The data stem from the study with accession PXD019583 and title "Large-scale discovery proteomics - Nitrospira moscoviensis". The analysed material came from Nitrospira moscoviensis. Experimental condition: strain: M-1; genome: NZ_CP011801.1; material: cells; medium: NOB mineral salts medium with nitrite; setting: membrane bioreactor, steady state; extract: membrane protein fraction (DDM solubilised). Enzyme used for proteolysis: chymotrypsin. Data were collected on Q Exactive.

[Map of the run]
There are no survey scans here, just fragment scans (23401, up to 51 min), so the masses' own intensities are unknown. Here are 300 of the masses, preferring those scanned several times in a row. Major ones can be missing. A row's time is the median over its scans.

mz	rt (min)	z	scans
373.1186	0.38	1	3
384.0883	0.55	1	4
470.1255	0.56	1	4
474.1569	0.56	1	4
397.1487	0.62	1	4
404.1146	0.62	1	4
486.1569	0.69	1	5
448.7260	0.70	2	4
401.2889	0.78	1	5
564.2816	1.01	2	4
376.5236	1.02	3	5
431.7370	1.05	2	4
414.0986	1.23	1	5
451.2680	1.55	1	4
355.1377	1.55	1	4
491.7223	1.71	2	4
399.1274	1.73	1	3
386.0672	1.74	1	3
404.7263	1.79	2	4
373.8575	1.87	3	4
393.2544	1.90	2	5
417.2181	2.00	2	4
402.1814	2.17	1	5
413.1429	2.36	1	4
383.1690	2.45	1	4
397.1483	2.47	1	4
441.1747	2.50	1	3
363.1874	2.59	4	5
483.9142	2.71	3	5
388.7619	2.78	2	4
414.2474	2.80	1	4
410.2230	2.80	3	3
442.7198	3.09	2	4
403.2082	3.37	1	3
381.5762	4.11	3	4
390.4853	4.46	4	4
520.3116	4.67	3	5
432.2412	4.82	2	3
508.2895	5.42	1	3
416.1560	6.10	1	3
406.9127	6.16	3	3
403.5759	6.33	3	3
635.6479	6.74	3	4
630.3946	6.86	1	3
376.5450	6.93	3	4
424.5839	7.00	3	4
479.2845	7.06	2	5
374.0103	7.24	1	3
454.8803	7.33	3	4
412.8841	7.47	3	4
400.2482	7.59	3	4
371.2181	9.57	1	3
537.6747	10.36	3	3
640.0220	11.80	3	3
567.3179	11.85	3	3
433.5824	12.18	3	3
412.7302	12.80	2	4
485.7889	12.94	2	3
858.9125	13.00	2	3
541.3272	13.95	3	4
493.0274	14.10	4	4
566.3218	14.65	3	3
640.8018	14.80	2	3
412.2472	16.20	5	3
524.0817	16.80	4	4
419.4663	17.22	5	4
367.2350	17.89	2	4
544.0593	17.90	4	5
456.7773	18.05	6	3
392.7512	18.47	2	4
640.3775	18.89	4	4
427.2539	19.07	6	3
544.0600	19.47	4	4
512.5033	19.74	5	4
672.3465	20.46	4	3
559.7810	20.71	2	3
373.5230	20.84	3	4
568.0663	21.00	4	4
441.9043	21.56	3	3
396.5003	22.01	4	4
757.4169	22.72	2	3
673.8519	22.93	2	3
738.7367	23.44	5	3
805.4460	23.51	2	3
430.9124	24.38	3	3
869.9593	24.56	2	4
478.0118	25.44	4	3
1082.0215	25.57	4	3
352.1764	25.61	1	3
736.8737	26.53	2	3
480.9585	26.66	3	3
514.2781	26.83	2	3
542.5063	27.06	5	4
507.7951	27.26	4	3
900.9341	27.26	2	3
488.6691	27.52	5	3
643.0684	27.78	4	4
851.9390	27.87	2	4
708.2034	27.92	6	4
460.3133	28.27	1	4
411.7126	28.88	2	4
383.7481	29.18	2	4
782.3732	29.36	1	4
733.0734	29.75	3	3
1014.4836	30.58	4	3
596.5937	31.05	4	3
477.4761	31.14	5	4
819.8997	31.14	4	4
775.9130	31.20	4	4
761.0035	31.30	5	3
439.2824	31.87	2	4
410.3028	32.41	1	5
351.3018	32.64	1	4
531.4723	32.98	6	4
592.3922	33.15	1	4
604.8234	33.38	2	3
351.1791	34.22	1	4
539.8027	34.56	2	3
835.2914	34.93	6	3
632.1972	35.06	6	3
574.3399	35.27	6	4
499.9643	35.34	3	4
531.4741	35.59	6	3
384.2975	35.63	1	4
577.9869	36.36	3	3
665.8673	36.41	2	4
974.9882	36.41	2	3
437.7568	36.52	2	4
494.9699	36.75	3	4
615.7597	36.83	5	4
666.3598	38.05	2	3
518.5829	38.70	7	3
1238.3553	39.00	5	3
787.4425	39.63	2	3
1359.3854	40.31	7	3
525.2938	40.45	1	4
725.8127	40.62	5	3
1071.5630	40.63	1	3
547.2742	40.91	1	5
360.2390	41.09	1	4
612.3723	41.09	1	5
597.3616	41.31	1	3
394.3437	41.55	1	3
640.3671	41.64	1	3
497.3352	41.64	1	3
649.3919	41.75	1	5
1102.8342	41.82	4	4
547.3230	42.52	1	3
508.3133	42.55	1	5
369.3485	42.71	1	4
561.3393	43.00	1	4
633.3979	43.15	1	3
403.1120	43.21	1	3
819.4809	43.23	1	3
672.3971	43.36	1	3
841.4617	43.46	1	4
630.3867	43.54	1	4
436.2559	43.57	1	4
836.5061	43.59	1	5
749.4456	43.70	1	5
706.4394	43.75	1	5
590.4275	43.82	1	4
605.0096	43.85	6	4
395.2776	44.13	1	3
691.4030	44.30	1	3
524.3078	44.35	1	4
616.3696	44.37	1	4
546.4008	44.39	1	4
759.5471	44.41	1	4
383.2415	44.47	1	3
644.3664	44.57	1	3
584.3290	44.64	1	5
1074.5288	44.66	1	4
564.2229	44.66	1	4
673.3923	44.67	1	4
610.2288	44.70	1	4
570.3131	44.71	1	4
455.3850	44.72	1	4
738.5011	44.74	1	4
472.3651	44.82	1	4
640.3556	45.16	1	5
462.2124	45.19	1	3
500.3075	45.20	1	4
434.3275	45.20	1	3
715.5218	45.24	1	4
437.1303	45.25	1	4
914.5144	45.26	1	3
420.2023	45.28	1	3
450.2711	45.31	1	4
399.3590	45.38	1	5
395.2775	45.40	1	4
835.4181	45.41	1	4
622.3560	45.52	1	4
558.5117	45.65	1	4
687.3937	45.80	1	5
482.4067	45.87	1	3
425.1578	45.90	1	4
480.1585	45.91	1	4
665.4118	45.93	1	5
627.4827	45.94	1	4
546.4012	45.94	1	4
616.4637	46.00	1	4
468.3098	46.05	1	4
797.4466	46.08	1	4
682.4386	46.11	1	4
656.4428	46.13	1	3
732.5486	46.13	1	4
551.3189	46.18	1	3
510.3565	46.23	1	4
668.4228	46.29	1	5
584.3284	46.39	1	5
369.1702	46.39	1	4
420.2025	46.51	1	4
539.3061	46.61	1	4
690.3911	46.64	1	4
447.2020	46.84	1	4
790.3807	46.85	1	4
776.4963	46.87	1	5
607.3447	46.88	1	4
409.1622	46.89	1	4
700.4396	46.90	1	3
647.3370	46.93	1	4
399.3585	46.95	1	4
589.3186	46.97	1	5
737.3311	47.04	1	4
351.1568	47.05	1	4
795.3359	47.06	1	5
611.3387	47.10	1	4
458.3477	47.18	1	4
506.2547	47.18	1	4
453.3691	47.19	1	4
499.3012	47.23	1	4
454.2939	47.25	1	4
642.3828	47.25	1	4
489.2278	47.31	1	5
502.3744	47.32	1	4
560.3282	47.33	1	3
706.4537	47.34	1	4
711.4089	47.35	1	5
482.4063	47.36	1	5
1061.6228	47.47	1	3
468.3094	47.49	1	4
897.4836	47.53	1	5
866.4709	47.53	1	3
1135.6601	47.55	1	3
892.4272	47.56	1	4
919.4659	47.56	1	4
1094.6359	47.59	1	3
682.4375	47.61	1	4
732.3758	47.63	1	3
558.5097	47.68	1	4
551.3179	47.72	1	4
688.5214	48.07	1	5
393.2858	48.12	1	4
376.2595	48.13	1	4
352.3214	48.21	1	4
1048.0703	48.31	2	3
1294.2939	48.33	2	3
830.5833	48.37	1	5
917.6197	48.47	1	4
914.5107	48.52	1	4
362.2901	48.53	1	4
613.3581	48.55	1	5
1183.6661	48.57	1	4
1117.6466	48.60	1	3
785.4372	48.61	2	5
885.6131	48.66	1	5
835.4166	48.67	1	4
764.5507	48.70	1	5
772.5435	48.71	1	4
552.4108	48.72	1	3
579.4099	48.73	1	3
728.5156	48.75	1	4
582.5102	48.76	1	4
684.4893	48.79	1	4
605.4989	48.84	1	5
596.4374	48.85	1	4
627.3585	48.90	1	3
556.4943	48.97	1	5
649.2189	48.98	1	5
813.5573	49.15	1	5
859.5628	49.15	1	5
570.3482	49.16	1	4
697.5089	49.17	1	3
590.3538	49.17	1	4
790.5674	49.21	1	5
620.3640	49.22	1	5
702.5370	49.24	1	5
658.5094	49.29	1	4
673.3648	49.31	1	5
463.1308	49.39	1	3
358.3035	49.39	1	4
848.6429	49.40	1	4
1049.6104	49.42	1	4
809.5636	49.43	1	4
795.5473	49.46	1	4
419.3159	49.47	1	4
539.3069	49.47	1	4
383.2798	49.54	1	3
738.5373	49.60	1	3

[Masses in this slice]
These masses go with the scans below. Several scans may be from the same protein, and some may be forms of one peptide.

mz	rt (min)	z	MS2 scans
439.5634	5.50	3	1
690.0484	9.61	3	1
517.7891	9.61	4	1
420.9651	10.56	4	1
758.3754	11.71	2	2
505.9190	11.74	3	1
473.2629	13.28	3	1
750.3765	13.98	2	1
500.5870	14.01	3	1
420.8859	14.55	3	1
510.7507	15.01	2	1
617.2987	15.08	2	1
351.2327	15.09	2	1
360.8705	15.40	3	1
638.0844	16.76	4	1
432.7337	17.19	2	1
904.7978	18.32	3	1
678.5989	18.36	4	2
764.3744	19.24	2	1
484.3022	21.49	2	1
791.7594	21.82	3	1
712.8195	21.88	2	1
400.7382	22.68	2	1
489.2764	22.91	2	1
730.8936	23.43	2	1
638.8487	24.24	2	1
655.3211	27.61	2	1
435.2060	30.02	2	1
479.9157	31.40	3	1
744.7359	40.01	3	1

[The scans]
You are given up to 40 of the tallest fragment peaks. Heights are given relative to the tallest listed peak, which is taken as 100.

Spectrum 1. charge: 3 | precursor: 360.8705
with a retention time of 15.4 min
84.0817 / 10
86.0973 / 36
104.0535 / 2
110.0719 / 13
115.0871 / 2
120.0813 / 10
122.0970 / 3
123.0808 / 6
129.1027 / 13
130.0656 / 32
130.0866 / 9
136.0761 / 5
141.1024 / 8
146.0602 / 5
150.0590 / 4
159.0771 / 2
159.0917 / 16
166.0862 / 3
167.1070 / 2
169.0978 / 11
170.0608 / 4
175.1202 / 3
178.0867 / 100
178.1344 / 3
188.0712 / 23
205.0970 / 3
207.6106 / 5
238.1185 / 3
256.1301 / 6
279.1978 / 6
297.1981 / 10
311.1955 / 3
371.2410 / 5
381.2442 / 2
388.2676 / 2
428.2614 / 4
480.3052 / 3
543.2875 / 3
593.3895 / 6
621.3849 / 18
Ranking:
  LTRLHPASW: 0.60
Source protein: Uncharacterized protein (NITMOv2_1004, A0A0K2G8Z6), if the peptide is right
Labelled peaks: imm L/I at 86.0973; b_5 at 621.3849; imm W at 159.0917; imm H at 110.0719; a_5 at 593.3895; int(PAS) at 256.1301; b_3 at 371.2410; b_5++ at 311.1955; y_1 at 205.0970; int(PAS-H2O) at 238.1185

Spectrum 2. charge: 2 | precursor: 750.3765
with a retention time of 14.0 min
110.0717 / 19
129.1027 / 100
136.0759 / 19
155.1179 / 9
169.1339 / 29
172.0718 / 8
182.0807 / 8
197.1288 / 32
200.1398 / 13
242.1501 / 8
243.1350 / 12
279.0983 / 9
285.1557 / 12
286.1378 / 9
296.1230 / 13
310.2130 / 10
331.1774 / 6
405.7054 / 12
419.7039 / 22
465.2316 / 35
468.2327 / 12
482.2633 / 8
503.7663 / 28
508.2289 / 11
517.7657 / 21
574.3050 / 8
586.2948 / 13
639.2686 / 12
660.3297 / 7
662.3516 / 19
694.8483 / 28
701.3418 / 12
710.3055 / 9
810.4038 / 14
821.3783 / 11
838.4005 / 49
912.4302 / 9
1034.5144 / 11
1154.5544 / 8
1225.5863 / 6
Ranking:
  KAMGGQQHPVLGNY: 0.99
Source protein: Cytochrome ubiquinol oxidase subunit I (NITMOv2_3643, A0A0K2GGF2)
Labelled peaks: b_8 at 838.4005; b_8++ at 419.7039; b_10++ at 517.7657; imm H at 110.0717; y_6 at 662.3516; imm Y at 136.0759; a_8 at 810.4038; y_2 at 296.1230; b_2 at 200.1398; int(LGN) at 285.1557; b_7 at 701.3418; b_9++ at 468.2327; b_10 at 1034.5144; b_8-NH3 at 821.3783; int(PVL) at 310.2130; y_2-NH3 at 279.0983; b_11++ at 574.3050; y_1 at 182.0807; b_3 at 331.1774

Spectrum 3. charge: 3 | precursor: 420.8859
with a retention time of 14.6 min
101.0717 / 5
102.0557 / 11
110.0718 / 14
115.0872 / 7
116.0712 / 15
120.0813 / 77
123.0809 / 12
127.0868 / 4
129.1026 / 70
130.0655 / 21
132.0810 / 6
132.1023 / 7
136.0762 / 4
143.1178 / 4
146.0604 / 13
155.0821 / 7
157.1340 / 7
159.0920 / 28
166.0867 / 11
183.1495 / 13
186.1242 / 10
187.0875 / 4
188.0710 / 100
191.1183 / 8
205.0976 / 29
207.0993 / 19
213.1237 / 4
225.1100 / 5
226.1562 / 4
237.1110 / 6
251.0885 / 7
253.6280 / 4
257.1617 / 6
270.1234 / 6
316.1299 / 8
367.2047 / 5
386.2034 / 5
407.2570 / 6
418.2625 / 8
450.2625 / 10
Ranking:
  KGAKQM[Oxidation]GPIEW: 0.80
Source protein: Cytochrome ubiquinol oxidase subunit I (NITMOv2_3643, A0A0K2GGF2), if the peptide is right
Labelled peaks: y_1 at 205.0976; imm W at 159.0920; imm E at 102.0557; b_2 at 186.1242; y_2-H2O at 316.1299; b_3 at 257.1617; imm Q at 101.0717; y_1-H2O at 187.0875

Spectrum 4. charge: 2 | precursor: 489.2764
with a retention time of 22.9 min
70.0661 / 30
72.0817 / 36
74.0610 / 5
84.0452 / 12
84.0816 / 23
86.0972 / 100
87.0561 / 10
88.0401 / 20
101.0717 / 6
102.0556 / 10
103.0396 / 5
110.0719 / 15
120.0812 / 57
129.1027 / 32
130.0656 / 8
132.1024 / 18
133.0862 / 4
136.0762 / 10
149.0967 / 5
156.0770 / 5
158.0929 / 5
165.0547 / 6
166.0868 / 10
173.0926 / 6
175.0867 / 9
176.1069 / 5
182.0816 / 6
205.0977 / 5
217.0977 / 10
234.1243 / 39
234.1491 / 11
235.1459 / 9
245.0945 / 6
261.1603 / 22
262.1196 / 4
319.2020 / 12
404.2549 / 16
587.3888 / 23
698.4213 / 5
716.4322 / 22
Ranking:
  NFESRVLL: 0.90
Source protein: Cytochrome ubiquinol oxidase subunit I (NITMOv2_3643, A0A0K2GGF2)
Labelled peaks: imm L/I at 86.0972; imm F at 120.0812; a_2 at 234.1243; imm V at 72.0817; y_5 at 587.3888; y_6 at 716.4322; y_1 at 132.1024; imm E-H2O at 84.0452; imm E at 102.0556; a_1 at 87.0561; b_2-NH3 at 245.0945; y_6-H2O at 698.4213; b_2 at 262.1196

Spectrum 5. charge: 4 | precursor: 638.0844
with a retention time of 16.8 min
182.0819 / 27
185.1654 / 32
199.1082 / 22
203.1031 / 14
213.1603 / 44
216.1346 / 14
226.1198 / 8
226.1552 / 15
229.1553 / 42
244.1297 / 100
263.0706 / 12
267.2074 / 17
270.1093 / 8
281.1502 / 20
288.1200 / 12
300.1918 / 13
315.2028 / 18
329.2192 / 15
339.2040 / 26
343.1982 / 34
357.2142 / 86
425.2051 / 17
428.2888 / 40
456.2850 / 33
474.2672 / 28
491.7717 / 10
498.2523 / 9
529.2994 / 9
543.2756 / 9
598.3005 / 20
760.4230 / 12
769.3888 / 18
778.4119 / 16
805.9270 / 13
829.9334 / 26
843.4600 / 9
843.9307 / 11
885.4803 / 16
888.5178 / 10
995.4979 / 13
Ranking:
  KTEGIVSGAPAPKTTDGPKDYPRY with an M+1 precursor: 0.90
Source protein: Cytochrome ubiquinol oxidase subunit I (NITMOv2_3643, A0A0K2GGF2)
Labelled peaks: y_1 at 182.0819; y_4 at 598.3005; y_13++ at 769.3888; b_17++ at 805.9270; y_8 at 995.4979; y_8++ at 498.2523; b_9 at 843.4600; b_5 at 529.2994

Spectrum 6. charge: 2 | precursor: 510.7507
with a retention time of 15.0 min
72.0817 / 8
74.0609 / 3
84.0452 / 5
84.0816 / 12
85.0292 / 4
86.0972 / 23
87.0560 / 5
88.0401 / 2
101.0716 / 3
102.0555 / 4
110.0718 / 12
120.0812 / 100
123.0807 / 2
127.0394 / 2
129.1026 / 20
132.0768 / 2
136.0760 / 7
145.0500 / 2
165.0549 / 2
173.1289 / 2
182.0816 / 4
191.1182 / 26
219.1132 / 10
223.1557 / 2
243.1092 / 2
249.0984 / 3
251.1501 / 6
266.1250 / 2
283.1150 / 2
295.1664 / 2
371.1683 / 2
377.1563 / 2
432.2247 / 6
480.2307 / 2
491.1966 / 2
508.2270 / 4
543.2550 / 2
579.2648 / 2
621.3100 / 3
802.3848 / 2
Ranking:
  FANQQHLY: 0.99
Source protein: Cytochrome ubiquinol oxidase subunit I (NITMOv2_3643, A0A0K2GGF2)
Labelled peaks: imm F at 120.0812; a_2 at 191.1182; imm L/I at 86.0972; imm H at 110.0718; b_2 at 219.1132; imm Y at 136.0760; y_3 at 432.2247; int(HL) at 251.1501; imm Q-NH3 at 84.0452; imm N at 87.0560; int(NQQH) at 508.2270; y_1 at 182.0816; imm Q at 101.0716; int(NQ) at 243.1092; int(NQQ) at 371.1683; int(QH) at 266.1250; y_6 at 802.3848; y_2 at 295.1664; int(HL-CO) at 223.1557; y_4-NH3 at 543.2550

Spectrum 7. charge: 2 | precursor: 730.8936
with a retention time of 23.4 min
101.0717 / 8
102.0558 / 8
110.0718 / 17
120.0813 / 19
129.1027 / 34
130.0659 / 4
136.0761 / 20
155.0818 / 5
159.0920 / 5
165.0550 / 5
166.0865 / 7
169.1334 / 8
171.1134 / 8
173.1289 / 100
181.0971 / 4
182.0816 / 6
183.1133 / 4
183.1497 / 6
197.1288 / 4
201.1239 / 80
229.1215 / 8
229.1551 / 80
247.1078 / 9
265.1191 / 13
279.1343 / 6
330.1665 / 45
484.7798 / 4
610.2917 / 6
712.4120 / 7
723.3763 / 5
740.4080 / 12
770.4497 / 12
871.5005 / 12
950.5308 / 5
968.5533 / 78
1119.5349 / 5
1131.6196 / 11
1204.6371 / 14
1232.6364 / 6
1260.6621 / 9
Ranking:
  TVEYPTGSGRAIPL: 0.99
Source protein: Mannosylglycerate hydrolase MGH1-like glycoside hydrolase domain-containing protein (NITMOv2_0996, A0A0K2G902)
Labelled peaks: a_2 at 173.1289; b_2 at 201.1239; y_2 at 229.1551; y_10 at 968.5533; b_3 at 330.1665; imm Y at 136.0761; a_12 at 1204.6371; y_8 at 770.4497; y_9 at 871.5005; y_11 at 1131.6196; y_12 at 1260.6621; imm E at 102.0558; b_12 at 1232.6364; b_11 at 1119.5349; b_2-H2O at 183.1133; y_10++ at 484.7798

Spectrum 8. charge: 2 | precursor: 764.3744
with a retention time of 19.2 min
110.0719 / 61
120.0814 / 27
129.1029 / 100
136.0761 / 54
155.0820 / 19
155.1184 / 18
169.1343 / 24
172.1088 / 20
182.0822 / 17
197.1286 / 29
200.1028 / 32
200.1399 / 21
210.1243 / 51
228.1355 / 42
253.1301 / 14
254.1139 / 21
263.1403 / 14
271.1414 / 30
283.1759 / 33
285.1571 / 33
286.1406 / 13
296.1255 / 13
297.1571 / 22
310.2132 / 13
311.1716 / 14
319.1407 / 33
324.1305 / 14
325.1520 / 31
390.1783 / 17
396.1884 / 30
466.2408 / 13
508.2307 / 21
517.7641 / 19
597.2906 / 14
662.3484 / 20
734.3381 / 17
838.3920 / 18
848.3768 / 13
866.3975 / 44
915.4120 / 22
Ranking: no confident match

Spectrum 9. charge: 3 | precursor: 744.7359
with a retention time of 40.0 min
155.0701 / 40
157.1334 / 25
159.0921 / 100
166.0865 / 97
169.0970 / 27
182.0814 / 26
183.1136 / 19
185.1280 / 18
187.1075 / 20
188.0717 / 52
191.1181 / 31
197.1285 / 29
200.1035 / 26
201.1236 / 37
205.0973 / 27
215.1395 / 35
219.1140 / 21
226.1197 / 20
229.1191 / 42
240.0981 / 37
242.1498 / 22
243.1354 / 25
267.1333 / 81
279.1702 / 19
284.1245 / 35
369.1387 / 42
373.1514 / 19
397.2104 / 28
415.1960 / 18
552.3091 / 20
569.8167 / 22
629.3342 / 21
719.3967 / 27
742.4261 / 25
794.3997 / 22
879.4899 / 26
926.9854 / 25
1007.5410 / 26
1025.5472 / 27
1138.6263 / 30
Ranking:
  SEQRKLPADLIGEWLDITF with an M+1 precursor: 0.90
Source protein: Uncharacterized protein (NITMOv2_1004, A0A0K2G8Z6)
Labelled peaks: imm W at 159.0921; y_1 at 166.0865; y_2 at 267.1333; int(PAD) at 284.1245; b_10 at 1138.6263; int(LPAD) at 397.2104; b_9 at 1025.5472; b_13++ at 719.3967; b_9-H2O at 1007.5410; b_6 at 742.4261; y_6 at 794.3997; b_10++ at 569.8167; b_5 at 629.3342; int(GEW) at 373.1514; int(WLD) at 415.1960

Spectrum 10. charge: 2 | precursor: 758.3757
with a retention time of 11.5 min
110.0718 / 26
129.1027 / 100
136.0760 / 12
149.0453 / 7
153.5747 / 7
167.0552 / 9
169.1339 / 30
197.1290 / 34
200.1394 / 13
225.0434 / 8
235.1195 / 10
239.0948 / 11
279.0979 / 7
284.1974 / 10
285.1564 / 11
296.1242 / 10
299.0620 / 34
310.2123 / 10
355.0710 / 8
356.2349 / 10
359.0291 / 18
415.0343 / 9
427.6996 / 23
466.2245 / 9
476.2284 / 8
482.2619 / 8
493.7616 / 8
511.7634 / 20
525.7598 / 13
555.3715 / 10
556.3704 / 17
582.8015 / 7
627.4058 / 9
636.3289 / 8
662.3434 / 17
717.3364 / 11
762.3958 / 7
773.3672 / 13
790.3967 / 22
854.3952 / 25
Against scan 2, this peptide measures about 16.00 Da heavier. The peaks in common include that scan's b_2, y_2 and y_6. Moved by the same mass, divided by the ion's charge: that scan's b_7 to 717.3364, b_8 to 854.3952, b_8++ to 427.6996, b_9++ to 476.2284, b_10++ to 525.7598.
Ranking:
  KAM[Oxidation]GGQQHPVLGNY: 0.90
Source protein: Cytochrome ubiquinol oxidase subunit I (NITMOv2_3643, A0A0K2GGF2)
Labelled peaks: imm H at 110.0718; b_8 at 854.3952; b_8++ at 427.6996; b_8-CH4SO at 790.3967; y_6 at 662.3434; b_10++ at 525.7598; b_2 at 200.1394; imm Y at 136.0760; b_7 at 717.3364; int(LGN) at 285.1564; int(PVL) at 310.2123; y_2 at 296.1242; y_4 at 466.2245; b_9++ at 476.2284; y_2-NH3 at 279.0979

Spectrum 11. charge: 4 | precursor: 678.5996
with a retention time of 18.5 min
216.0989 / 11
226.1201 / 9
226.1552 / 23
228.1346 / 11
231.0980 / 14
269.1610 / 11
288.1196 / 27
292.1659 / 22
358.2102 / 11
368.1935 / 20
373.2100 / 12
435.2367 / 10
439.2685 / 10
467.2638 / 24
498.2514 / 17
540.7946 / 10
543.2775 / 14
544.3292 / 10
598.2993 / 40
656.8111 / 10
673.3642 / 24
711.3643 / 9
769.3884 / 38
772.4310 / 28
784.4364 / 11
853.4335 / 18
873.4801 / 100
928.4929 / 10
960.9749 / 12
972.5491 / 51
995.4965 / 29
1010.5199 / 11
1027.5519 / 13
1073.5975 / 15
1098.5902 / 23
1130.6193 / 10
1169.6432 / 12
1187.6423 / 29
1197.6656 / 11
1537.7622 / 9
Ranking:
  YKTEGIVSGAPAPKTTDGPKDYPRY: 0.90
Source protein: Cytochrome ubiquinol oxidase subunit I (NITMOv2_3643, A0A0K2GGF2)
Labelled peaks: y_4 at 598.2993; y_13++ at 769.3884; y_8 at 995.4965; int(TEG) at 288.1196; b_14+++ at 467.2638; b_2 at 292.1659; y_15++ at 853.4335; y_8++ at 498.2514; int(PKTTD) at 543.2775; y_18++ at 960.9749; y_19++ at 1010.5199; int(SGA) at 216.0989; y_11++ at 656.8111; y_3 at 435.2367; int(GAP) at 226.1201; y_13 at 1537.7622

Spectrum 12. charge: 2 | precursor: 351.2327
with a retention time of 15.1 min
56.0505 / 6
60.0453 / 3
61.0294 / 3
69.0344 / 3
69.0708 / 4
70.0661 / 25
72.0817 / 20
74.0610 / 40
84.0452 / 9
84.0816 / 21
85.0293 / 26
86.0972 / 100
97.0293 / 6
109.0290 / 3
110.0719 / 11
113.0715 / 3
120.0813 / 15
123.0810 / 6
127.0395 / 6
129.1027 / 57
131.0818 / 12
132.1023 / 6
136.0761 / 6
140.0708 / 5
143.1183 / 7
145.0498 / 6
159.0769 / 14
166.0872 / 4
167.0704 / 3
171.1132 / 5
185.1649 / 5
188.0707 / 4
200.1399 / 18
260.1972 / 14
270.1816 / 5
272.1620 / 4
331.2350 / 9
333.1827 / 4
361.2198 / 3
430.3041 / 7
Ranking:
  TGLVAKL: 0.90
  LGTVAKI: 0.10
Different peptides fit this precursor.
Source protein: Mannosylglycerate hydrolase MGH1-like glycoside hydrolase domain-containing protein (NITMOv2_0996, A0A0K2G902)
Labelled peaks (first sequence): imm L/I at 86.0972; a_1 at 74.0610; imm K-NH3 at 84.0816; imm V at 72.0817; int(AK) at 200.1399; b_2 at 159.0769; y_2 at 260.1972; a_2 at 131.0818; y_3 at 331.2350; int(GL-CO) at 143.1183; y_4 at 430.3041; y_1 at 132.1023; int(GLV) at 270.1816; int(GL) at 171.1132; b_3 at 272.1620

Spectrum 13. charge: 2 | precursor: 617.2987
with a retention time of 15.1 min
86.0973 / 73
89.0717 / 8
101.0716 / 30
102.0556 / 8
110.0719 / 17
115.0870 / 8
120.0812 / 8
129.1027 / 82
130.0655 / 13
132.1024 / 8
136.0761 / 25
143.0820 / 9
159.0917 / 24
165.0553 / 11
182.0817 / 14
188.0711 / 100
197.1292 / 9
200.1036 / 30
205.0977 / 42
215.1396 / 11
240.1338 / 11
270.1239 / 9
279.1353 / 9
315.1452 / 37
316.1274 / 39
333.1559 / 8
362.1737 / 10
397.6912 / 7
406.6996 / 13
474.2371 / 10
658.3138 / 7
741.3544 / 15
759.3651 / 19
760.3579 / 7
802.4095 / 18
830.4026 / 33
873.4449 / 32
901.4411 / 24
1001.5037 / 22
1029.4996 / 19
Ranking:
  ERSTPSTAAQW: 0.99
Source protein: Uncharacterized protein (NITMOv2_1004, A0A0K2G8Z6)
Labelled peaks: y_1 at 205.0977; y_2-NH3 at 316.1274; y_2-H2O at 315.1452; b_8 at 830.4026; a_9 at 873.4449; imm Q at 101.0716; b_9 at 901.4411; imm W at 159.0917; a_10 at 1001.5037; b_10 at 1029.4996; b_7 at 759.3651; a_8 at 802.4095; b_7-H2O at 741.3544; b_8-H2O++ at 406.6996; b_4 at 474.2371; a_1 at 102.0556; y_2 at 333.1559; b_6 at 658.3138; y_7 at 760.3579

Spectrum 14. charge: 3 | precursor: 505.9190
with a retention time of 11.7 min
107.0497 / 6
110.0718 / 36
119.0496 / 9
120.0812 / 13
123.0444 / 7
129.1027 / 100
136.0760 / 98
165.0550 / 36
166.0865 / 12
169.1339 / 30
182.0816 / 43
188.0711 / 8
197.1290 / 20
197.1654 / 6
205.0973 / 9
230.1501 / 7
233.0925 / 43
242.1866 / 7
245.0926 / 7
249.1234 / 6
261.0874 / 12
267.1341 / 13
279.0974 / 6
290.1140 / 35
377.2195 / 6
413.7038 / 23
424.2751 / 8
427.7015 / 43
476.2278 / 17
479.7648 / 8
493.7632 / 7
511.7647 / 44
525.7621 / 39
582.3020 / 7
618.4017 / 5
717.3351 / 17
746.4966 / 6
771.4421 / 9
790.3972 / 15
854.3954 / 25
The same neutral mass as scan 10, at another charge and at about the same time. The peaks in common include that scan's b_7, b_8, b_8++, b_9++ and b_10++.
Ranking:
  KAM[Oxidation]GGQQHPVLGNY: 0.90
Source protein: Cytochrome ubiquinol oxidase subunit I (NITMOv2_3643, A0A0K2GGF2)
Labelled peaks: imm Y at 136.0760; b_8++ at 427.7015; y_1 at 182.0816; b_10++ at 525.7621; imm H at 110.0718; b_8 at 854.3954; b_9++ at 476.2278; b_7 at 717.3351; b_8-CH4SO at 790.3972; b_11++ at 582.3020; y_2-NH3 at 279.0974

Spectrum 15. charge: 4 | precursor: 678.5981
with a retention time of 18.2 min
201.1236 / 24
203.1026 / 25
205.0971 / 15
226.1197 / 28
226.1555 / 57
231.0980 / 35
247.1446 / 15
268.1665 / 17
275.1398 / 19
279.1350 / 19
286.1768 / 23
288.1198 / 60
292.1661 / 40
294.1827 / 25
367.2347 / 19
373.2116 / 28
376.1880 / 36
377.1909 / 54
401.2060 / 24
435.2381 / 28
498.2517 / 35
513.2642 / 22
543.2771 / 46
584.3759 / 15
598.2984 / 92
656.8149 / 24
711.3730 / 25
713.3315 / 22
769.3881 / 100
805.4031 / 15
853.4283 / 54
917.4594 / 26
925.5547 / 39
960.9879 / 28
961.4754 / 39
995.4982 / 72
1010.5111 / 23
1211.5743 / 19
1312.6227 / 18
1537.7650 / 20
Same precursor as scan 11 and at about the same time. Shared peaks include scan 11's y_8, y_8++, y_11++, y_13, y_13++, y_15++, y_18++ and y_19++.
Ranking:
  YKTEGIVSGAPAPKTTDGPKDYPRY: 0.99
Source protein: Cytochrome ubiquinol oxidase subunit I (NITMOv2_3643, A0A0K2GGF2)
Labelled peaks: y_13++ at 769.3881; y_4 at 598.2984; y_8 at 995.4982; int(TEG) at 288.1198; int(PK) at 226.1555; y_15++ at 853.4283; b_11-H2O++ at 543.2771; b_2 at 292.1661; b_3-NH3 at 376.1880; int(TE) at 231.0980; y_8++ at 498.2517; y_18++ at 960.9879; int(GAP) at 226.1197; y_3 at 435.2381; y_17++ at 917.4594; int(TT) at 203.1026; y_11++ at 656.8149; int(TEGI) at 401.2060; y_19++ at 1010.5111; y_13+++ at 513.2642; y_5 at 713.3315; y_13 at 1537.7650; y_10 at 1211.5743; b_2-NH3 at 275.1398; y_11 at 1312.6227

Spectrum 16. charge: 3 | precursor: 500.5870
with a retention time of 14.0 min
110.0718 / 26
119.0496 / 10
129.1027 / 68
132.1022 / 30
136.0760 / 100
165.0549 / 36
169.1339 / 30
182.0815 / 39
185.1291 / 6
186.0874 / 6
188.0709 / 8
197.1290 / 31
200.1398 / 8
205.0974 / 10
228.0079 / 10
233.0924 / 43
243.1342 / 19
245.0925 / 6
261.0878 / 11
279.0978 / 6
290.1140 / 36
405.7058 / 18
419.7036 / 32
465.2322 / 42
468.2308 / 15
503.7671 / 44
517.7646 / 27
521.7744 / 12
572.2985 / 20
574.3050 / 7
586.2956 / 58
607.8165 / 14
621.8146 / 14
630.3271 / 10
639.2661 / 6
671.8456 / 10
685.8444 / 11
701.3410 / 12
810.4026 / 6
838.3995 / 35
The same neutral mass as scan 2, in a different charge state and at about the same time. Shared peaks include scan 2's b_2, b_7, b_8, b_8++, b_9++, b_10++, b_11++ and y_1.
Ranking:
  KAMGGQQHPVLGNY: 0.99
Source protein: Cytochrome ubiquinol oxidase subunit I (NITMOv2_3643, A0A0K2GGF2)
Labelled peaks: imm Y at 136.0760; y_1 at 182.0815; b_8 at 838.3995; b_8++ at 419.7036; b_10++ at 517.7646; imm H at 110.0718; b_9++ at 468.2308; b_7 at 701.3410; b_2 at 200.1398; b_11++ at 574.3050; y_2-NH3 at 279.0978; a_8 at 810.4026

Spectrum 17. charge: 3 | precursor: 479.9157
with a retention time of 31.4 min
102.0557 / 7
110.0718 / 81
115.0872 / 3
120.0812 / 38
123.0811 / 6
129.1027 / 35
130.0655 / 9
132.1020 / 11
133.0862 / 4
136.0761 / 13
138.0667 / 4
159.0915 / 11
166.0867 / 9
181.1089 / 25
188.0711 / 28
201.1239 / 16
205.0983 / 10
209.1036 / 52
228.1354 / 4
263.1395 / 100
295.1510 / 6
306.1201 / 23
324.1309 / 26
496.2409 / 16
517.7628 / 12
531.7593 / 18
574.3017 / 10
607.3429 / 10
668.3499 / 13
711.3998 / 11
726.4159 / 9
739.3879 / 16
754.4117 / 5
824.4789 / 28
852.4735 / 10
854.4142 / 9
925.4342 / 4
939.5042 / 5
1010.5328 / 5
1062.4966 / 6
Ranking:
  HADPLWRDAIPF: 0.99
Source protein: Mannosylglycerate hydrolase MGH1-like glycoside hydrolase domain-containing protein (NITMOv2_0996, A0A0K2G902)
Labelled peaks: y_2 at 263.1395; imm H at 110.0718; b_2 at 209.1036; imm F at 120.0812; b_3 at 324.1309; a_2 at 181.1089; b_3-H2O at 306.1201; b_9++ at 531.7593; int(PLWRDA) at 739.3879; b_8++ at 496.2409; int(PLWRD) at 668.3499; imm W at 159.0915; y_1 at 166.0867

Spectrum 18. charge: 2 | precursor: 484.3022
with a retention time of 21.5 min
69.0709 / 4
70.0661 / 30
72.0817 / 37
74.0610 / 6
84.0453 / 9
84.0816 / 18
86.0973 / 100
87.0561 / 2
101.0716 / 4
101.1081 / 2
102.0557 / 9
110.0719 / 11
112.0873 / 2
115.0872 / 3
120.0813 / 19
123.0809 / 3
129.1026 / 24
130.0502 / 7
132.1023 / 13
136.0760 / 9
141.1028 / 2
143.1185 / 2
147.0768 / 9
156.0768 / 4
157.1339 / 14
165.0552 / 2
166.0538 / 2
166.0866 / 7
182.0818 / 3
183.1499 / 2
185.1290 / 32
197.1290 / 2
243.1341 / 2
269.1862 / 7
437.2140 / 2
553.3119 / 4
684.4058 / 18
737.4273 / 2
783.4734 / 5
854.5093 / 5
Ranking:
  IAVPREAVL: 0.90
Source protein: Putative Acriflavine resistance protein A (NITMOv2_2411, A0A0K2GCZ0)
Labelled peaks: imm L/I at 86.0973; imm V at 72.0817; b_2 at 185.1290; imm P at 70.0661; y_6 at 684.4058; a_2 at 157.1339; y_1 at 132.1023; imm E-H2O at 84.0453; imm E at 102.0557; y_8 at 854.5093; y_7 at 783.4734; int(PREAV) at 553.3119; b_7 at 737.4273; imm R-NH3 at 112.0873; int(VP) at 197.1290

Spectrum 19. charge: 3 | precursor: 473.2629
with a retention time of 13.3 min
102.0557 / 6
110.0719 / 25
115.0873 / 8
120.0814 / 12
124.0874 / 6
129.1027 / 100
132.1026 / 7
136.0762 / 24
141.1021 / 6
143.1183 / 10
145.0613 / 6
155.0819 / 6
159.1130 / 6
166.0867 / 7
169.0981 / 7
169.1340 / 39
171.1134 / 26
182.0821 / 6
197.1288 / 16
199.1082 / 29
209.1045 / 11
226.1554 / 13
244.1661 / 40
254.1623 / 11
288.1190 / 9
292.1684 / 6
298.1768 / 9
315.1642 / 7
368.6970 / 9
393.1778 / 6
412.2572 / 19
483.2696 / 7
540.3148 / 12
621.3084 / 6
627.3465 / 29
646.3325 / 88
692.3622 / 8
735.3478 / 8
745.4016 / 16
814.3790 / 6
Ranking:
  YKTEGIVSGAPAPK: 0.90
Source protein: Cytochrome ubiquinol oxidase subunit I (NITMOv2_3643, A0A0K2GGF2)
Labelled peaks: y_1-H2O at 129.1027; y_2 at 244.1661; y_7 at 627.3465; imm Y at 136.0762; y_4 at 412.2572; y_2-H2O at 226.1554; y_6 at 540.3148; y_3-NH3 at 298.1768; int(TEG) at 288.1190; b_6 at 692.3622; int(VSGA) at 315.1642; imm E at 102.0557; b_2 at 292.1684

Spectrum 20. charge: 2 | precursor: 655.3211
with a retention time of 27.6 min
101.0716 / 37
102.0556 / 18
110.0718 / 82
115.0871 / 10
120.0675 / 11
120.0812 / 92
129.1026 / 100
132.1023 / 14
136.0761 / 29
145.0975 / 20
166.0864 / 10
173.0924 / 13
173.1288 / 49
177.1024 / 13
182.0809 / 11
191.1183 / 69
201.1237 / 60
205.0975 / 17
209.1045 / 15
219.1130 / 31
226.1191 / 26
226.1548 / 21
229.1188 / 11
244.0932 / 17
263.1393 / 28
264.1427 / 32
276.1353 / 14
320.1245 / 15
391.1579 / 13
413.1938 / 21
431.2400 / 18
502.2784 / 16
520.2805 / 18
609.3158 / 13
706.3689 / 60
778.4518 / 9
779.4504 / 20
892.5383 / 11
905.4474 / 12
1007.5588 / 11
Ranking:
  AFGDVNPPVHAW: 0.99
Source protein: Mannosylglycerate hydrolase MGH1-like glycoside hydrolase domain-containing protein (NITMOv2_0996, A0A0K2G902)
Labelled peaks: imm F at 120.0812; imm H at 110.0718; a_2 at 191.1183; y_6 at 706.3689; b_2 at 219.1130; y_3 at 413.1938; int(PPVH) at 431.2400; y_1 at 205.0975; int(PPVHA) at 502.2784; int(FGD) at 320.1245; b_3 at 276.1353; y_5 at 609.3158; b_4 at 391.1579

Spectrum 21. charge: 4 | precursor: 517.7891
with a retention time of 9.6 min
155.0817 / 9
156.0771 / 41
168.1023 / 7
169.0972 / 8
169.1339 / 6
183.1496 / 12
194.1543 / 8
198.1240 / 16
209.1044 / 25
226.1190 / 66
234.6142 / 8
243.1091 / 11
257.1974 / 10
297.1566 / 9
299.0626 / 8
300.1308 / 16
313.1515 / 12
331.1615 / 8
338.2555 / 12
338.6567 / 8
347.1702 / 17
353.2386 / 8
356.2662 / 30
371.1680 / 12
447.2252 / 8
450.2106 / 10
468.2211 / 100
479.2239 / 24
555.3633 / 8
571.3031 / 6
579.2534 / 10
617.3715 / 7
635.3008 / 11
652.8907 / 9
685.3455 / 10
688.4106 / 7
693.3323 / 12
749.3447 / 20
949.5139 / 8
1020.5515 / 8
Ranking:
  KKVPVEAKAGAPGAAPQPAGSH: 0.90
Source protein: Cytochrome ubiquinol oxidase subunit I (NITMOv2_3643, A0A0K2GGF2)
Labelled peaks: y_5 at 468.2211; int(PQ) at 226.1190; y_1 at 156.0771; b_3 at 356.2662; y_7++ at 347.1702; int(PQ-CO) at 198.1240; y_3 at 300.1308; int(PAGS) at 313.1515; y_7 at 693.3323; b_3-H2O at 338.2555; y_4 at 371.1680; y_2 at 243.1091; y_6-NH3 at 579.2534; y_5-H2O at 450.2106; b_2 at 257.1974; b_14++ at 652.8907; int(PG) at 155.0817; int(APQ) at 297.1566; y_7-NH3++ at 338.6567; int(AP) at 169.0972; y_5++ at 234.6142; b_15++ at 688.4106; b_13++ at 617.3715

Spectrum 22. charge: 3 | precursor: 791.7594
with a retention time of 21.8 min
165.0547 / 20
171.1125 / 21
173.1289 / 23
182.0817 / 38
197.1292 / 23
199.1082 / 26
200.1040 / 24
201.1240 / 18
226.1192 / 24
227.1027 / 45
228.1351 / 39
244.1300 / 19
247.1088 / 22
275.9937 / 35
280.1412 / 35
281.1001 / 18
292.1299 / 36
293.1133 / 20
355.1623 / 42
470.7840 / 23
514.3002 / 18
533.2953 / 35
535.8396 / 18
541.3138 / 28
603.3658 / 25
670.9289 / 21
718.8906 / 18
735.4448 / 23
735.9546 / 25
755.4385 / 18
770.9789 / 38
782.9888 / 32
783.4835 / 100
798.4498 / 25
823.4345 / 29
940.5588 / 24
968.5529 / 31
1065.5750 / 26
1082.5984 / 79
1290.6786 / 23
Ranking:
  IVRGDKEAVNPEQIGSKVAAQY with an M+1 precursor: 0.90
Source protein: Mannosylglycerate hydrolase MGH1-like glycoside hydrolase domain-containing protein (NITMOv2_0996, A0A0K2G902)
Labelled peaks: b_10 at 1082.5984; int(PEQ) at 355.1623; y_1 at 182.0817; y_2-H2O at 292.1299; b_10-NH3++ at 533.2953; b_9 at 968.5529; y_8 at 823.4345; b_5 at 541.3138; b_10-NH3 at 1065.5750; b_7 at 798.4498; a_9 at 940.5588; y_12 at 1290.6786; y_2-NH3 at 293.1133; b_13++ at 718.8906

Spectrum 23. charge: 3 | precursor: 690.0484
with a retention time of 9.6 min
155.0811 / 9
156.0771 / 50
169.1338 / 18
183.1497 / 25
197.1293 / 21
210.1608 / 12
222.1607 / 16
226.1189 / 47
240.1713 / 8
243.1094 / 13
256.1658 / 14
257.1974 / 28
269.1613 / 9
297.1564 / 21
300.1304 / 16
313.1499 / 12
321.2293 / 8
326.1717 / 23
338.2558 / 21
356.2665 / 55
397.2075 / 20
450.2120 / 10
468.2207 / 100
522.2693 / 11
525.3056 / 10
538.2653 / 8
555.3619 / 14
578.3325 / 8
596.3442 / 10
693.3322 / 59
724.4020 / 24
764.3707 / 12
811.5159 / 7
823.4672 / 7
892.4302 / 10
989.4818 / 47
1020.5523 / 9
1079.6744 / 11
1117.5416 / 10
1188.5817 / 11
The same neutral mass as scan 21, in a different charge state and at about the same time. Shared peaks include scan 21's b_2, b_3, y_1, y_2, y_3, y_5 and y_7.
Ranking:
  KKVPVEAKAGAPGAAPQPAGSH: 0.99
Source protein: Cytochrome ubiquinol oxidase subunit I (NITMOv2_3643, A0A0K2GGF2)
Labelled peaks: y_5 at 468.2207; y_7 at 693.3322; b_3 at 356.2665; y_1 at 156.0771; y_11 at 989.4818; int(PQ) at 226.1189; b_2 at 257.1974; int(PVE) at 326.1717; int(VP) at 197.1293; b_3-H2O at 338.2558; int(APQ) at 297.1564; int(PVEA) at 397.2075; int(VP-CO) at 169.1338; y_3 at 300.1304; y_2 at 243.1094; y_8 at 764.3707; int(PAGS) at 313.1499; int(PGAAPQ) at 522.2693; y_14 at 1188.5817; int(PVEAK) at 525.3056; y_13 at 1117.5416; y_10 at 892.4302; int(PVEAKA) at 596.3442; y_5-H2O at 450.2120; int(PG) at 155.0811; b_2-NH3 at 240.1713; int(PQPAGS) at 538.2653

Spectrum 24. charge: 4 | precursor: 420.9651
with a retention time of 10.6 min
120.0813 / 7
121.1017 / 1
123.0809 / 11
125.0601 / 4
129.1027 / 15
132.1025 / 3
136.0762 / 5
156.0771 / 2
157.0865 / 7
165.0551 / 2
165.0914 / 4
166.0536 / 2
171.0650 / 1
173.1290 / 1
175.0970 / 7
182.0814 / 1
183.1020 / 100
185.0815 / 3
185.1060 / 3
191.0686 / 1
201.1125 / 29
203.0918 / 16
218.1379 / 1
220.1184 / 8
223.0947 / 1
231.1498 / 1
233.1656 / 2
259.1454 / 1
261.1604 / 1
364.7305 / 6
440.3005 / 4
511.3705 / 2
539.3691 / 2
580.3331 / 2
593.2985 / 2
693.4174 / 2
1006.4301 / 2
Ranking:
  KFLASKTDEDRAHY: 0.60
Source protein: Cytochrome ubiquinol oxidase subunit I (NITMOv2_3643, A0A0K2GGF2), if the peptide is right
Labelled peaks: imm F at 120.0813; imm Y at 136.0762; y_8 at 1006.4301; y_1 at 182.0814; b_2-NH3 at 259.1454

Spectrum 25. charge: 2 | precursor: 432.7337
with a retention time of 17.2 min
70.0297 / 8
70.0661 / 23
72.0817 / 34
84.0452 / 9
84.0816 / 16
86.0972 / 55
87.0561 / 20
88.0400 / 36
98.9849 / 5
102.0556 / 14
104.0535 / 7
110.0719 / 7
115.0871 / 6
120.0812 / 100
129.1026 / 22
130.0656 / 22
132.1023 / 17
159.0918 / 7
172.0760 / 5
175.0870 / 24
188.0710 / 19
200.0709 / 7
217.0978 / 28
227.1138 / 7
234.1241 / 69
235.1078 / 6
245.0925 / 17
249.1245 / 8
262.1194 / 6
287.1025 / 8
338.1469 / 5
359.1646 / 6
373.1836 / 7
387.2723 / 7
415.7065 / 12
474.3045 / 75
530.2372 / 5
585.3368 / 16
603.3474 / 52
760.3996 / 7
Against scan 4, this peptide measures about 113.09 Da lighter. The peaks in common include that scan's b_2 and y_1. Moved by the same mass: scan 4's y_5 to 474.3045 (y_4 here), y_6 to 603.3474 (y_5 here).
Ranking:
  NFESRVL: 0.99
Source protein: Cytochrome ubiquinol oxidase subunit I (NITMOv2_3643, A0A0K2GGF2)
Labelled peaks: imm F at 120.0812; y_4 at 474.3045; a_2 at 234.1241; imm L/I at 86.0972; y_5 at 603.3474; imm V at 72.0817; a_1 at 87.0561; b_2-NH3 at 245.0925; y_1 at 132.1023; y_5-H2O at 585.3368; imm E at 102.0556; imm E-H2O at 84.0452; int(ESR) at 373.1836; y_3 at 387.2723; b_2 at 262.1194

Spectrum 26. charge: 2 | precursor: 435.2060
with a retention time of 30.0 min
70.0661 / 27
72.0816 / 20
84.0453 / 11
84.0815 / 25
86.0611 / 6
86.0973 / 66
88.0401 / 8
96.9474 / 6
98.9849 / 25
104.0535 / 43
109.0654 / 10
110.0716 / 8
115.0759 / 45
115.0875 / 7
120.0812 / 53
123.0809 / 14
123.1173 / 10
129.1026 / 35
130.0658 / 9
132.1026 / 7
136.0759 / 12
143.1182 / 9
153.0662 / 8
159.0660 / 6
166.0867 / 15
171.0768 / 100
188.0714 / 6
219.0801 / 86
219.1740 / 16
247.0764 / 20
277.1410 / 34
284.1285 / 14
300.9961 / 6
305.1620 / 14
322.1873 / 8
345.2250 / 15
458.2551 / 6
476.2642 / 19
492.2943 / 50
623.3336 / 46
Ranking:
  DMMGIRF: 0.80
Source protein: NADH-quinone oxidoreductase subunit C (nuoC, A0A0K2G6P8), if the peptide is right
Labelled peaks: a_2 at 219.0801; imm L/I at 86.0973; imm F at 120.0812; y_4 at 492.2943; y_5 at 623.3336; imm M at 104.0535; b_2 at 247.0764; y_1 at 166.0867; y_2-NH3 at 305.1620; y_2 at 322.1873; a_1 at 88.0401; int(MGIR) at 458.2551

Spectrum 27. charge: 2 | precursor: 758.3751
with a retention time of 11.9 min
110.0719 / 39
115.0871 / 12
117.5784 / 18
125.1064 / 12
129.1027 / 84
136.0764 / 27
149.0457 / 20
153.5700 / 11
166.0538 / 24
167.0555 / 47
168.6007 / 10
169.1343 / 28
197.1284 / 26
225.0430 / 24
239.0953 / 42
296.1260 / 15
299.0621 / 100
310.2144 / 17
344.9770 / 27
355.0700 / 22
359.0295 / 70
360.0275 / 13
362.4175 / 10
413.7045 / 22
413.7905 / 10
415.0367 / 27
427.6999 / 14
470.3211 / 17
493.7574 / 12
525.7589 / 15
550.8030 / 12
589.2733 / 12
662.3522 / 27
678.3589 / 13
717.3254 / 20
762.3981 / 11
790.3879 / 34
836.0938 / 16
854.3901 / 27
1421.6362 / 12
The same neutral mass as scan 14, in a different charge state and at about the same time. The peaks in common include scan 14's b_7, b_8, b_8++ and b_10++.
Ranking:
  KAM[Oxidation]GGQQHPVLGNY: 0.90
Source protein: Cytochrome ubiquinol oxidase subunit I (NITMOv2_3643, A0A0K2GGF2)
Labelled peaks: imm H at 110.0719; b_8-CH4SO at 790.3879; b_8 at 854.3901; imm Y at 136.0764; y_6 at 662.3522; b_7 at 717.3254; y_2 at 296.1260; b_10++ at 525.7589; b_8++ at 427.6999; b_6 at 589.2733

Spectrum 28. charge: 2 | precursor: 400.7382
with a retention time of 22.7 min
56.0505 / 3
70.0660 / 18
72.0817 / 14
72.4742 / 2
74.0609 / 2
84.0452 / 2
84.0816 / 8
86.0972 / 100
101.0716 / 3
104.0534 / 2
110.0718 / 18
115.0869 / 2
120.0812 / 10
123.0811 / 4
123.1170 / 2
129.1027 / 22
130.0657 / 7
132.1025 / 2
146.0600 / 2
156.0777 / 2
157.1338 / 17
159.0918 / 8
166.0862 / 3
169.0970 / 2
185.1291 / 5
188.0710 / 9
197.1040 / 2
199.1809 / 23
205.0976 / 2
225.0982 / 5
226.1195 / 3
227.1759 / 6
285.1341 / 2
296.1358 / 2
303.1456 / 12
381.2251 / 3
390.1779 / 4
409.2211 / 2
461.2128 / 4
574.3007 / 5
Ranking:
  LLIASHF: 0.90
Source protein: Uncharacterized protein (NITMOv2_1004, A0A0K2G8Z6)
Labelled peaks: imm L/I at 86.0972; a_2 at 199.1809; imm H at 110.0718; int(IA-CO) at 157.1338; y_2 at 303.1456; imm F at 120.0812; b_2 at 227.1759; int(SH) at 225.0982; y_5 at 574.3007; int(IA) at 185.1291; y_4 at 461.2128; y_3 at 390.1779; y_1 at 166.0862; int(ASH) at 296.1358; y_2-H2O at 285.1341; int(SH-CO) at 197.1040; int(IASH) at 409.2211

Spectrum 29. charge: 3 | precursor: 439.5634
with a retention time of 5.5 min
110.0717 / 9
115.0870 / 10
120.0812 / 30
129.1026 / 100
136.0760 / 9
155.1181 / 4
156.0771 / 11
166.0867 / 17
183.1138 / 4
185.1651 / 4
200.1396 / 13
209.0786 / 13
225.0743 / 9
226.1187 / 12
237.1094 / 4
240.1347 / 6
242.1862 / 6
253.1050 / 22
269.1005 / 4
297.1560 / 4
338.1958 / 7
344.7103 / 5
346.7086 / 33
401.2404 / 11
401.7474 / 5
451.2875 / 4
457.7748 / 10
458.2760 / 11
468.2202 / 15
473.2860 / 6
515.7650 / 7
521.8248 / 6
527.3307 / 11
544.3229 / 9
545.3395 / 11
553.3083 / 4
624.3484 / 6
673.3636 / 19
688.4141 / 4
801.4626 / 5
Ranking:
  KAGAPGAAPQPAGSH: 0.90
Source protein: Cytochrome ubiquinol oxidase subunit I (NITMOv2_3643, A0A0K2GGF2)
Labelled peaks: y_5 at 468.2202; b_2 at 200.1396; y_1 at 156.0771; imm H at 110.0717; b_8 at 624.3484; b_3-NH3 at 240.1347; b_7 at 553.3083; b_2-NH3 at 183.1138

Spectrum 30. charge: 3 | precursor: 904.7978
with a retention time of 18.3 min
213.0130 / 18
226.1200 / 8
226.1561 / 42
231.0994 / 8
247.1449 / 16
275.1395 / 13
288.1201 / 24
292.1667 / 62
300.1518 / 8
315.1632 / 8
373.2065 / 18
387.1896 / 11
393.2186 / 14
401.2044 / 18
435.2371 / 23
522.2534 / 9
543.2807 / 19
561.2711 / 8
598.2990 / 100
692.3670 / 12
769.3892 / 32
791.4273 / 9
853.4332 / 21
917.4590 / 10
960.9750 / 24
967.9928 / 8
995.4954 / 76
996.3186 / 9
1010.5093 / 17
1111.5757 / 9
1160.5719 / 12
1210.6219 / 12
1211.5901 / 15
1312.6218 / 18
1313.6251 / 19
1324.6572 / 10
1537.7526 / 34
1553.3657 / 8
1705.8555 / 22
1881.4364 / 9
Ranking:
  YKTEGIVSGAPAPKTTDGPKDYPRY with an M+1 precursor: 0.99
Source protein: Cytochrome ubiquinol oxidase subunit I (NITMOv2_3643, A0A0K2GGF2)
Labelled peaks: y_4 at 598.2990; y_8 at 995.4954; b_2 at 292.1667; int(PK) at 226.1561; y_13 at 1537.7526; y_13++ at 769.3892; y_18++ at 960.9750; int(TEG) at 288.1201; y_3 at 435.2371; y_15 at 1705.8555; y_15++ at 853.4332; y_11 isotope at 1313.6251; b_11-H2O++ at 543.2807; int(TEGI) at 401.2044; y_11 at 1312.6218; y_19++ at 1010.5093; y_10 at 1211.5901; b_3 at 393.2186; b_2-NH3 at 275.1395; b_6 at 692.3670; y_23++ at 1210.6219; y_17++ at 917.4590; b_7 at 791.4273; b_4 at 522.2534; b_5-H2O at 561.2711; int(GAP) at 226.1200; int(TE) at 231.0994

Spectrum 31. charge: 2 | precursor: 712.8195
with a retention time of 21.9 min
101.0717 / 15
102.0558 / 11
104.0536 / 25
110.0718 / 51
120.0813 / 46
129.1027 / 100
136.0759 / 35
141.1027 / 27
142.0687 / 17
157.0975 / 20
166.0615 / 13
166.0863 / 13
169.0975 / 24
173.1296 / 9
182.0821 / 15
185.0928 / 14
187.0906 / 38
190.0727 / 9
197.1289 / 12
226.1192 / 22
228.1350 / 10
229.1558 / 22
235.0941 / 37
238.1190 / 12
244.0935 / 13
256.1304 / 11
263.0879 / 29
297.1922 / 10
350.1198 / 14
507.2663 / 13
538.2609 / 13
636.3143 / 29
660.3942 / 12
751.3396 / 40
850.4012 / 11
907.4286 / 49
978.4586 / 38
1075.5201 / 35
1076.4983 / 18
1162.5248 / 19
Ranking:
  MMSPAGVDEQGRF: 0.99
Source protein: Cytochrome ubiquinol oxidase subunit I (NITMOv2_3643, A0A0K2GGF2)
Labelled peaks: int(GV-CO) at 129.1027; y_8 at 907.4286; imm F at 120.0813; y_6 at 751.3396; y_9 at 978.4586; a_2 at 235.0941; y_10 at 1075.5201; b_2 at 263.0879; y_5 at 636.3143; int(PA-CO) at 141.1027; imm M at 104.0536; int(PA) at 169.0975; int(PAG) at 226.1192; int(GV) at 157.0975; imm Q at 101.0717; int(SP) at 185.0928; b_3 at 350.1198; y_10++ at 538.2609; y_4 at 507.2663; y_1 at 166.0863; int(SPA-H2O) at 238.1190; int(SPA) at 256.1304; imm E at 102.0558; y_7 at 850.4012; int(AGV) at 228.1350

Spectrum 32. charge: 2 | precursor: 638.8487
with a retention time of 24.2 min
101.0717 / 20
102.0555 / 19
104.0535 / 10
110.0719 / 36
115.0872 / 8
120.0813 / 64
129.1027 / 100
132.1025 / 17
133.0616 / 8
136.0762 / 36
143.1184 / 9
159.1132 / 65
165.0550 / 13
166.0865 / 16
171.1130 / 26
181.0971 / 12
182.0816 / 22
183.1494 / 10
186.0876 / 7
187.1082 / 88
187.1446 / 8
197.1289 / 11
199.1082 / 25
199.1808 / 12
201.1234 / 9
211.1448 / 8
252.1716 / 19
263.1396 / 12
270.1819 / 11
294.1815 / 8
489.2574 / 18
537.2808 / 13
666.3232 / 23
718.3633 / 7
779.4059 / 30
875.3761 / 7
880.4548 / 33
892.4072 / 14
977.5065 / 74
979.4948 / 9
Ranking:
  SVLPTIEQARY: 0.99
Source protein: Putative Transposon Tn7 transposition protein TnsB (NITMOv2_0119, A0A0K2GJK8)
Labelled peaks: b_2 at 187.1082; y_8 at 977.5065; a_2 at 159.1132; imm Y at 136.0762; y_7 at 880.4548; y_6 at 779.4059; int(PT-CO) at 171.1130; int(PT) at 199.1082; y_5 at 666.3232; y_1 at 182.0816; imm Q at 101.0717; imm E at 102.0555; y_8++ at 489.2574; y_4 at 537.2808; int(PT-H2O) at 181.0971; int(LP-CO) at 183.1494; int(LP) at 211.1448

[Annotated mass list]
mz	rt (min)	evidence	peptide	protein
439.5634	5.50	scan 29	KAGAPGAAPQPAGSH	Cytochrome ubiquinol oxidase subunit I (A0A0K2GGF2)
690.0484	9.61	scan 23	KKVPVEAKAGAPGAAPQPAGSH	Cytochrome ubiquinol oxidase subunit I (A0A0K2GGF2)
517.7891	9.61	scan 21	KKVPVEAKAGAPGAAPQPAGSH	Cytochrome ubiquinol oxidase subunit I (A0A0K2GGF2)
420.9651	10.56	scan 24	KFLASKTDEDRAHY (uncertain)	Cytochrome ubiquinol oxidase subunit I (A0A0K2GGF2), if the peptide is right
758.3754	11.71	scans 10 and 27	KAM[Oxidation]GGQQHPVLGNY	Cytochrome ubiquinol oxidase subunit I (A0A0K2GGF2)
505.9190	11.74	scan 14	KAM[Oxidation]GGQQHPVLGNY	Cytochrome ubiquinol oxidase subunit I (A0A0K2GGF2)
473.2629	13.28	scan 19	YKTEGIVSGAPAPK	Cytochrome ubiquinol oxidase subunit I (A0A0K2GGF2)
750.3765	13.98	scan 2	KAMGGQQHPVLGNY	Cytochrome ubiquinol oxidase subunit I (A0A0K2GGF2)
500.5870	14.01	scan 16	KAMGGQQHPVLGNY	Cytochrome ubiquinol oxidase subunit I (A0A0K2GGF2)
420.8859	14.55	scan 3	KGAKQM[Oxidation]GPIEW (uncertain)	Cytochrome ubiquinol oxidase subunit I (A0A0K2GGF2), if the peptide is right
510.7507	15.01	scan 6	FANQQHLY	Cytochrome ubiquinol oxidase subunit I (A0A0K2GGF2)
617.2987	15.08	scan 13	ERSTPSTAAQW	Uncharacterized protein (A0A0K2G8Z6)
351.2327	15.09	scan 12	TGLVAKL	Mannosylglycerate hydrolase MGH1-like glycoside hydrolase domain-containing protein (A0A0K2G902)
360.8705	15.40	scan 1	LTRLHPASW (uncertain)	Uncharacterized protein (A0A0K2G8Z6), if the peptide is right
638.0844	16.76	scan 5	KTEGIVSGAPAPKTTDGPKDYPRY with an M+1 precursor	Cytochrome ubiquinol oxidase subunit I (A0A0K2GGF2)
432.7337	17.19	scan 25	NFESRVL	Cytochrome ubiquinol oxidase subunit I (A0A0K2GGF2)
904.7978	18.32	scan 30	YKTEGIVSGAPAPKTTDGPKDYPRY with an M+1 precursor	Cytochrome ubiquinol oxidase subunit I (A0A0K2GGF2)
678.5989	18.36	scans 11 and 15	YKTEGIVSGAPAPKTTDGPKDYPRY	Cytochrome ubiquinol oxidase subunit I (A0A0K2GGF2)
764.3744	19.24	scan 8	unknown	-
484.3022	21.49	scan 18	IAVPREAVL	Putative Acriflavine resistance protein A (A0A0K2GCZ0)
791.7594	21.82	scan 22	IVRGDKEAVNPEQIGSKVAAQY with an M+1 precursor	Mannosylglycerate hydrolase MGH1-like glycoside hydrolase domain-containing protein (A0A0K2G902)
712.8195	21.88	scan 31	MMSPAGVDEQGRF	Cytochrome ubiquinol oxidase subunit I (A0A0K2GGF2)
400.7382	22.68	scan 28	LLIASHF	Uncharacterized protein (A0A0K2G8Z6)
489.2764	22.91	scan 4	NFESRVLL	Cytochrome ubiquinol oxidase subunit I (A0A0K2GGF2)
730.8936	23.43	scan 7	TVEYPTGSGRAIPL	Mannosylglycerate hydrolase MGH1-like glycoside hydrolase domain-containing protein (A0A0K2G902)
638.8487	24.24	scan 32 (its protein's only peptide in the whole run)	SVLPTIEQARY	Putative Transposon Tn7 transposition protein TnsB (A0A0K2GJK8) (rests on one peptide)
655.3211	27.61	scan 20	AFGDVNPPVHAW	Mannosylglycerate hydrolase MGH1-like glycoside hydrolase domain-containing protein (A0A0K2G902)
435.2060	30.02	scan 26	DMMGIRF (uncertain)	nuoC, if the peptide is right
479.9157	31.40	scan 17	HADPLWRDAIPF	Mannosylglycerate hydrolase MGH1-like glycoside hydrolase domain-containing protein (A0A0K2G902)
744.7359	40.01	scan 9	SEQRKLPADLIGEWLDITF with an M+1 precursor	Uncharacterized protein (A0A0K2G8Z6)

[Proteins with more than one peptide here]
- Scans 2, 4, 5, 6, 10, 11, 14, 15, 16, 19, 21, 23, 25, 27, 29, 30 and 31: 10 peptides of Cytochrome ubiquinol oxidase subunit I (NITMOv2_3643, A0A0K2GGF2). These scans cover residues 56-88, 90-97, 234-246, 410-423 and 613-634 of its 634 residues. Scans 3 and 24 may belong here too.
- Scans 7, 12, 17, 20 and 22: 5 peptides of Mannosylglycerate hydrolase MGH1-like glycoside hydrolase domain-containing protein (NITMOv2_0996, A0A0K2G902). These scans cover residues 294-315, 484-495, 802-815, 848-859 and 880-886 of its 892 residues.
- Scans 9, 13 and 28: 3 peptides of Uncharacterized protein (NITMOv2_1004, A0A0K2G8Z6). These scans cover residues 523-529, 757-767 and 887-905 of its 1050 residues. Scan 1 may belong here too.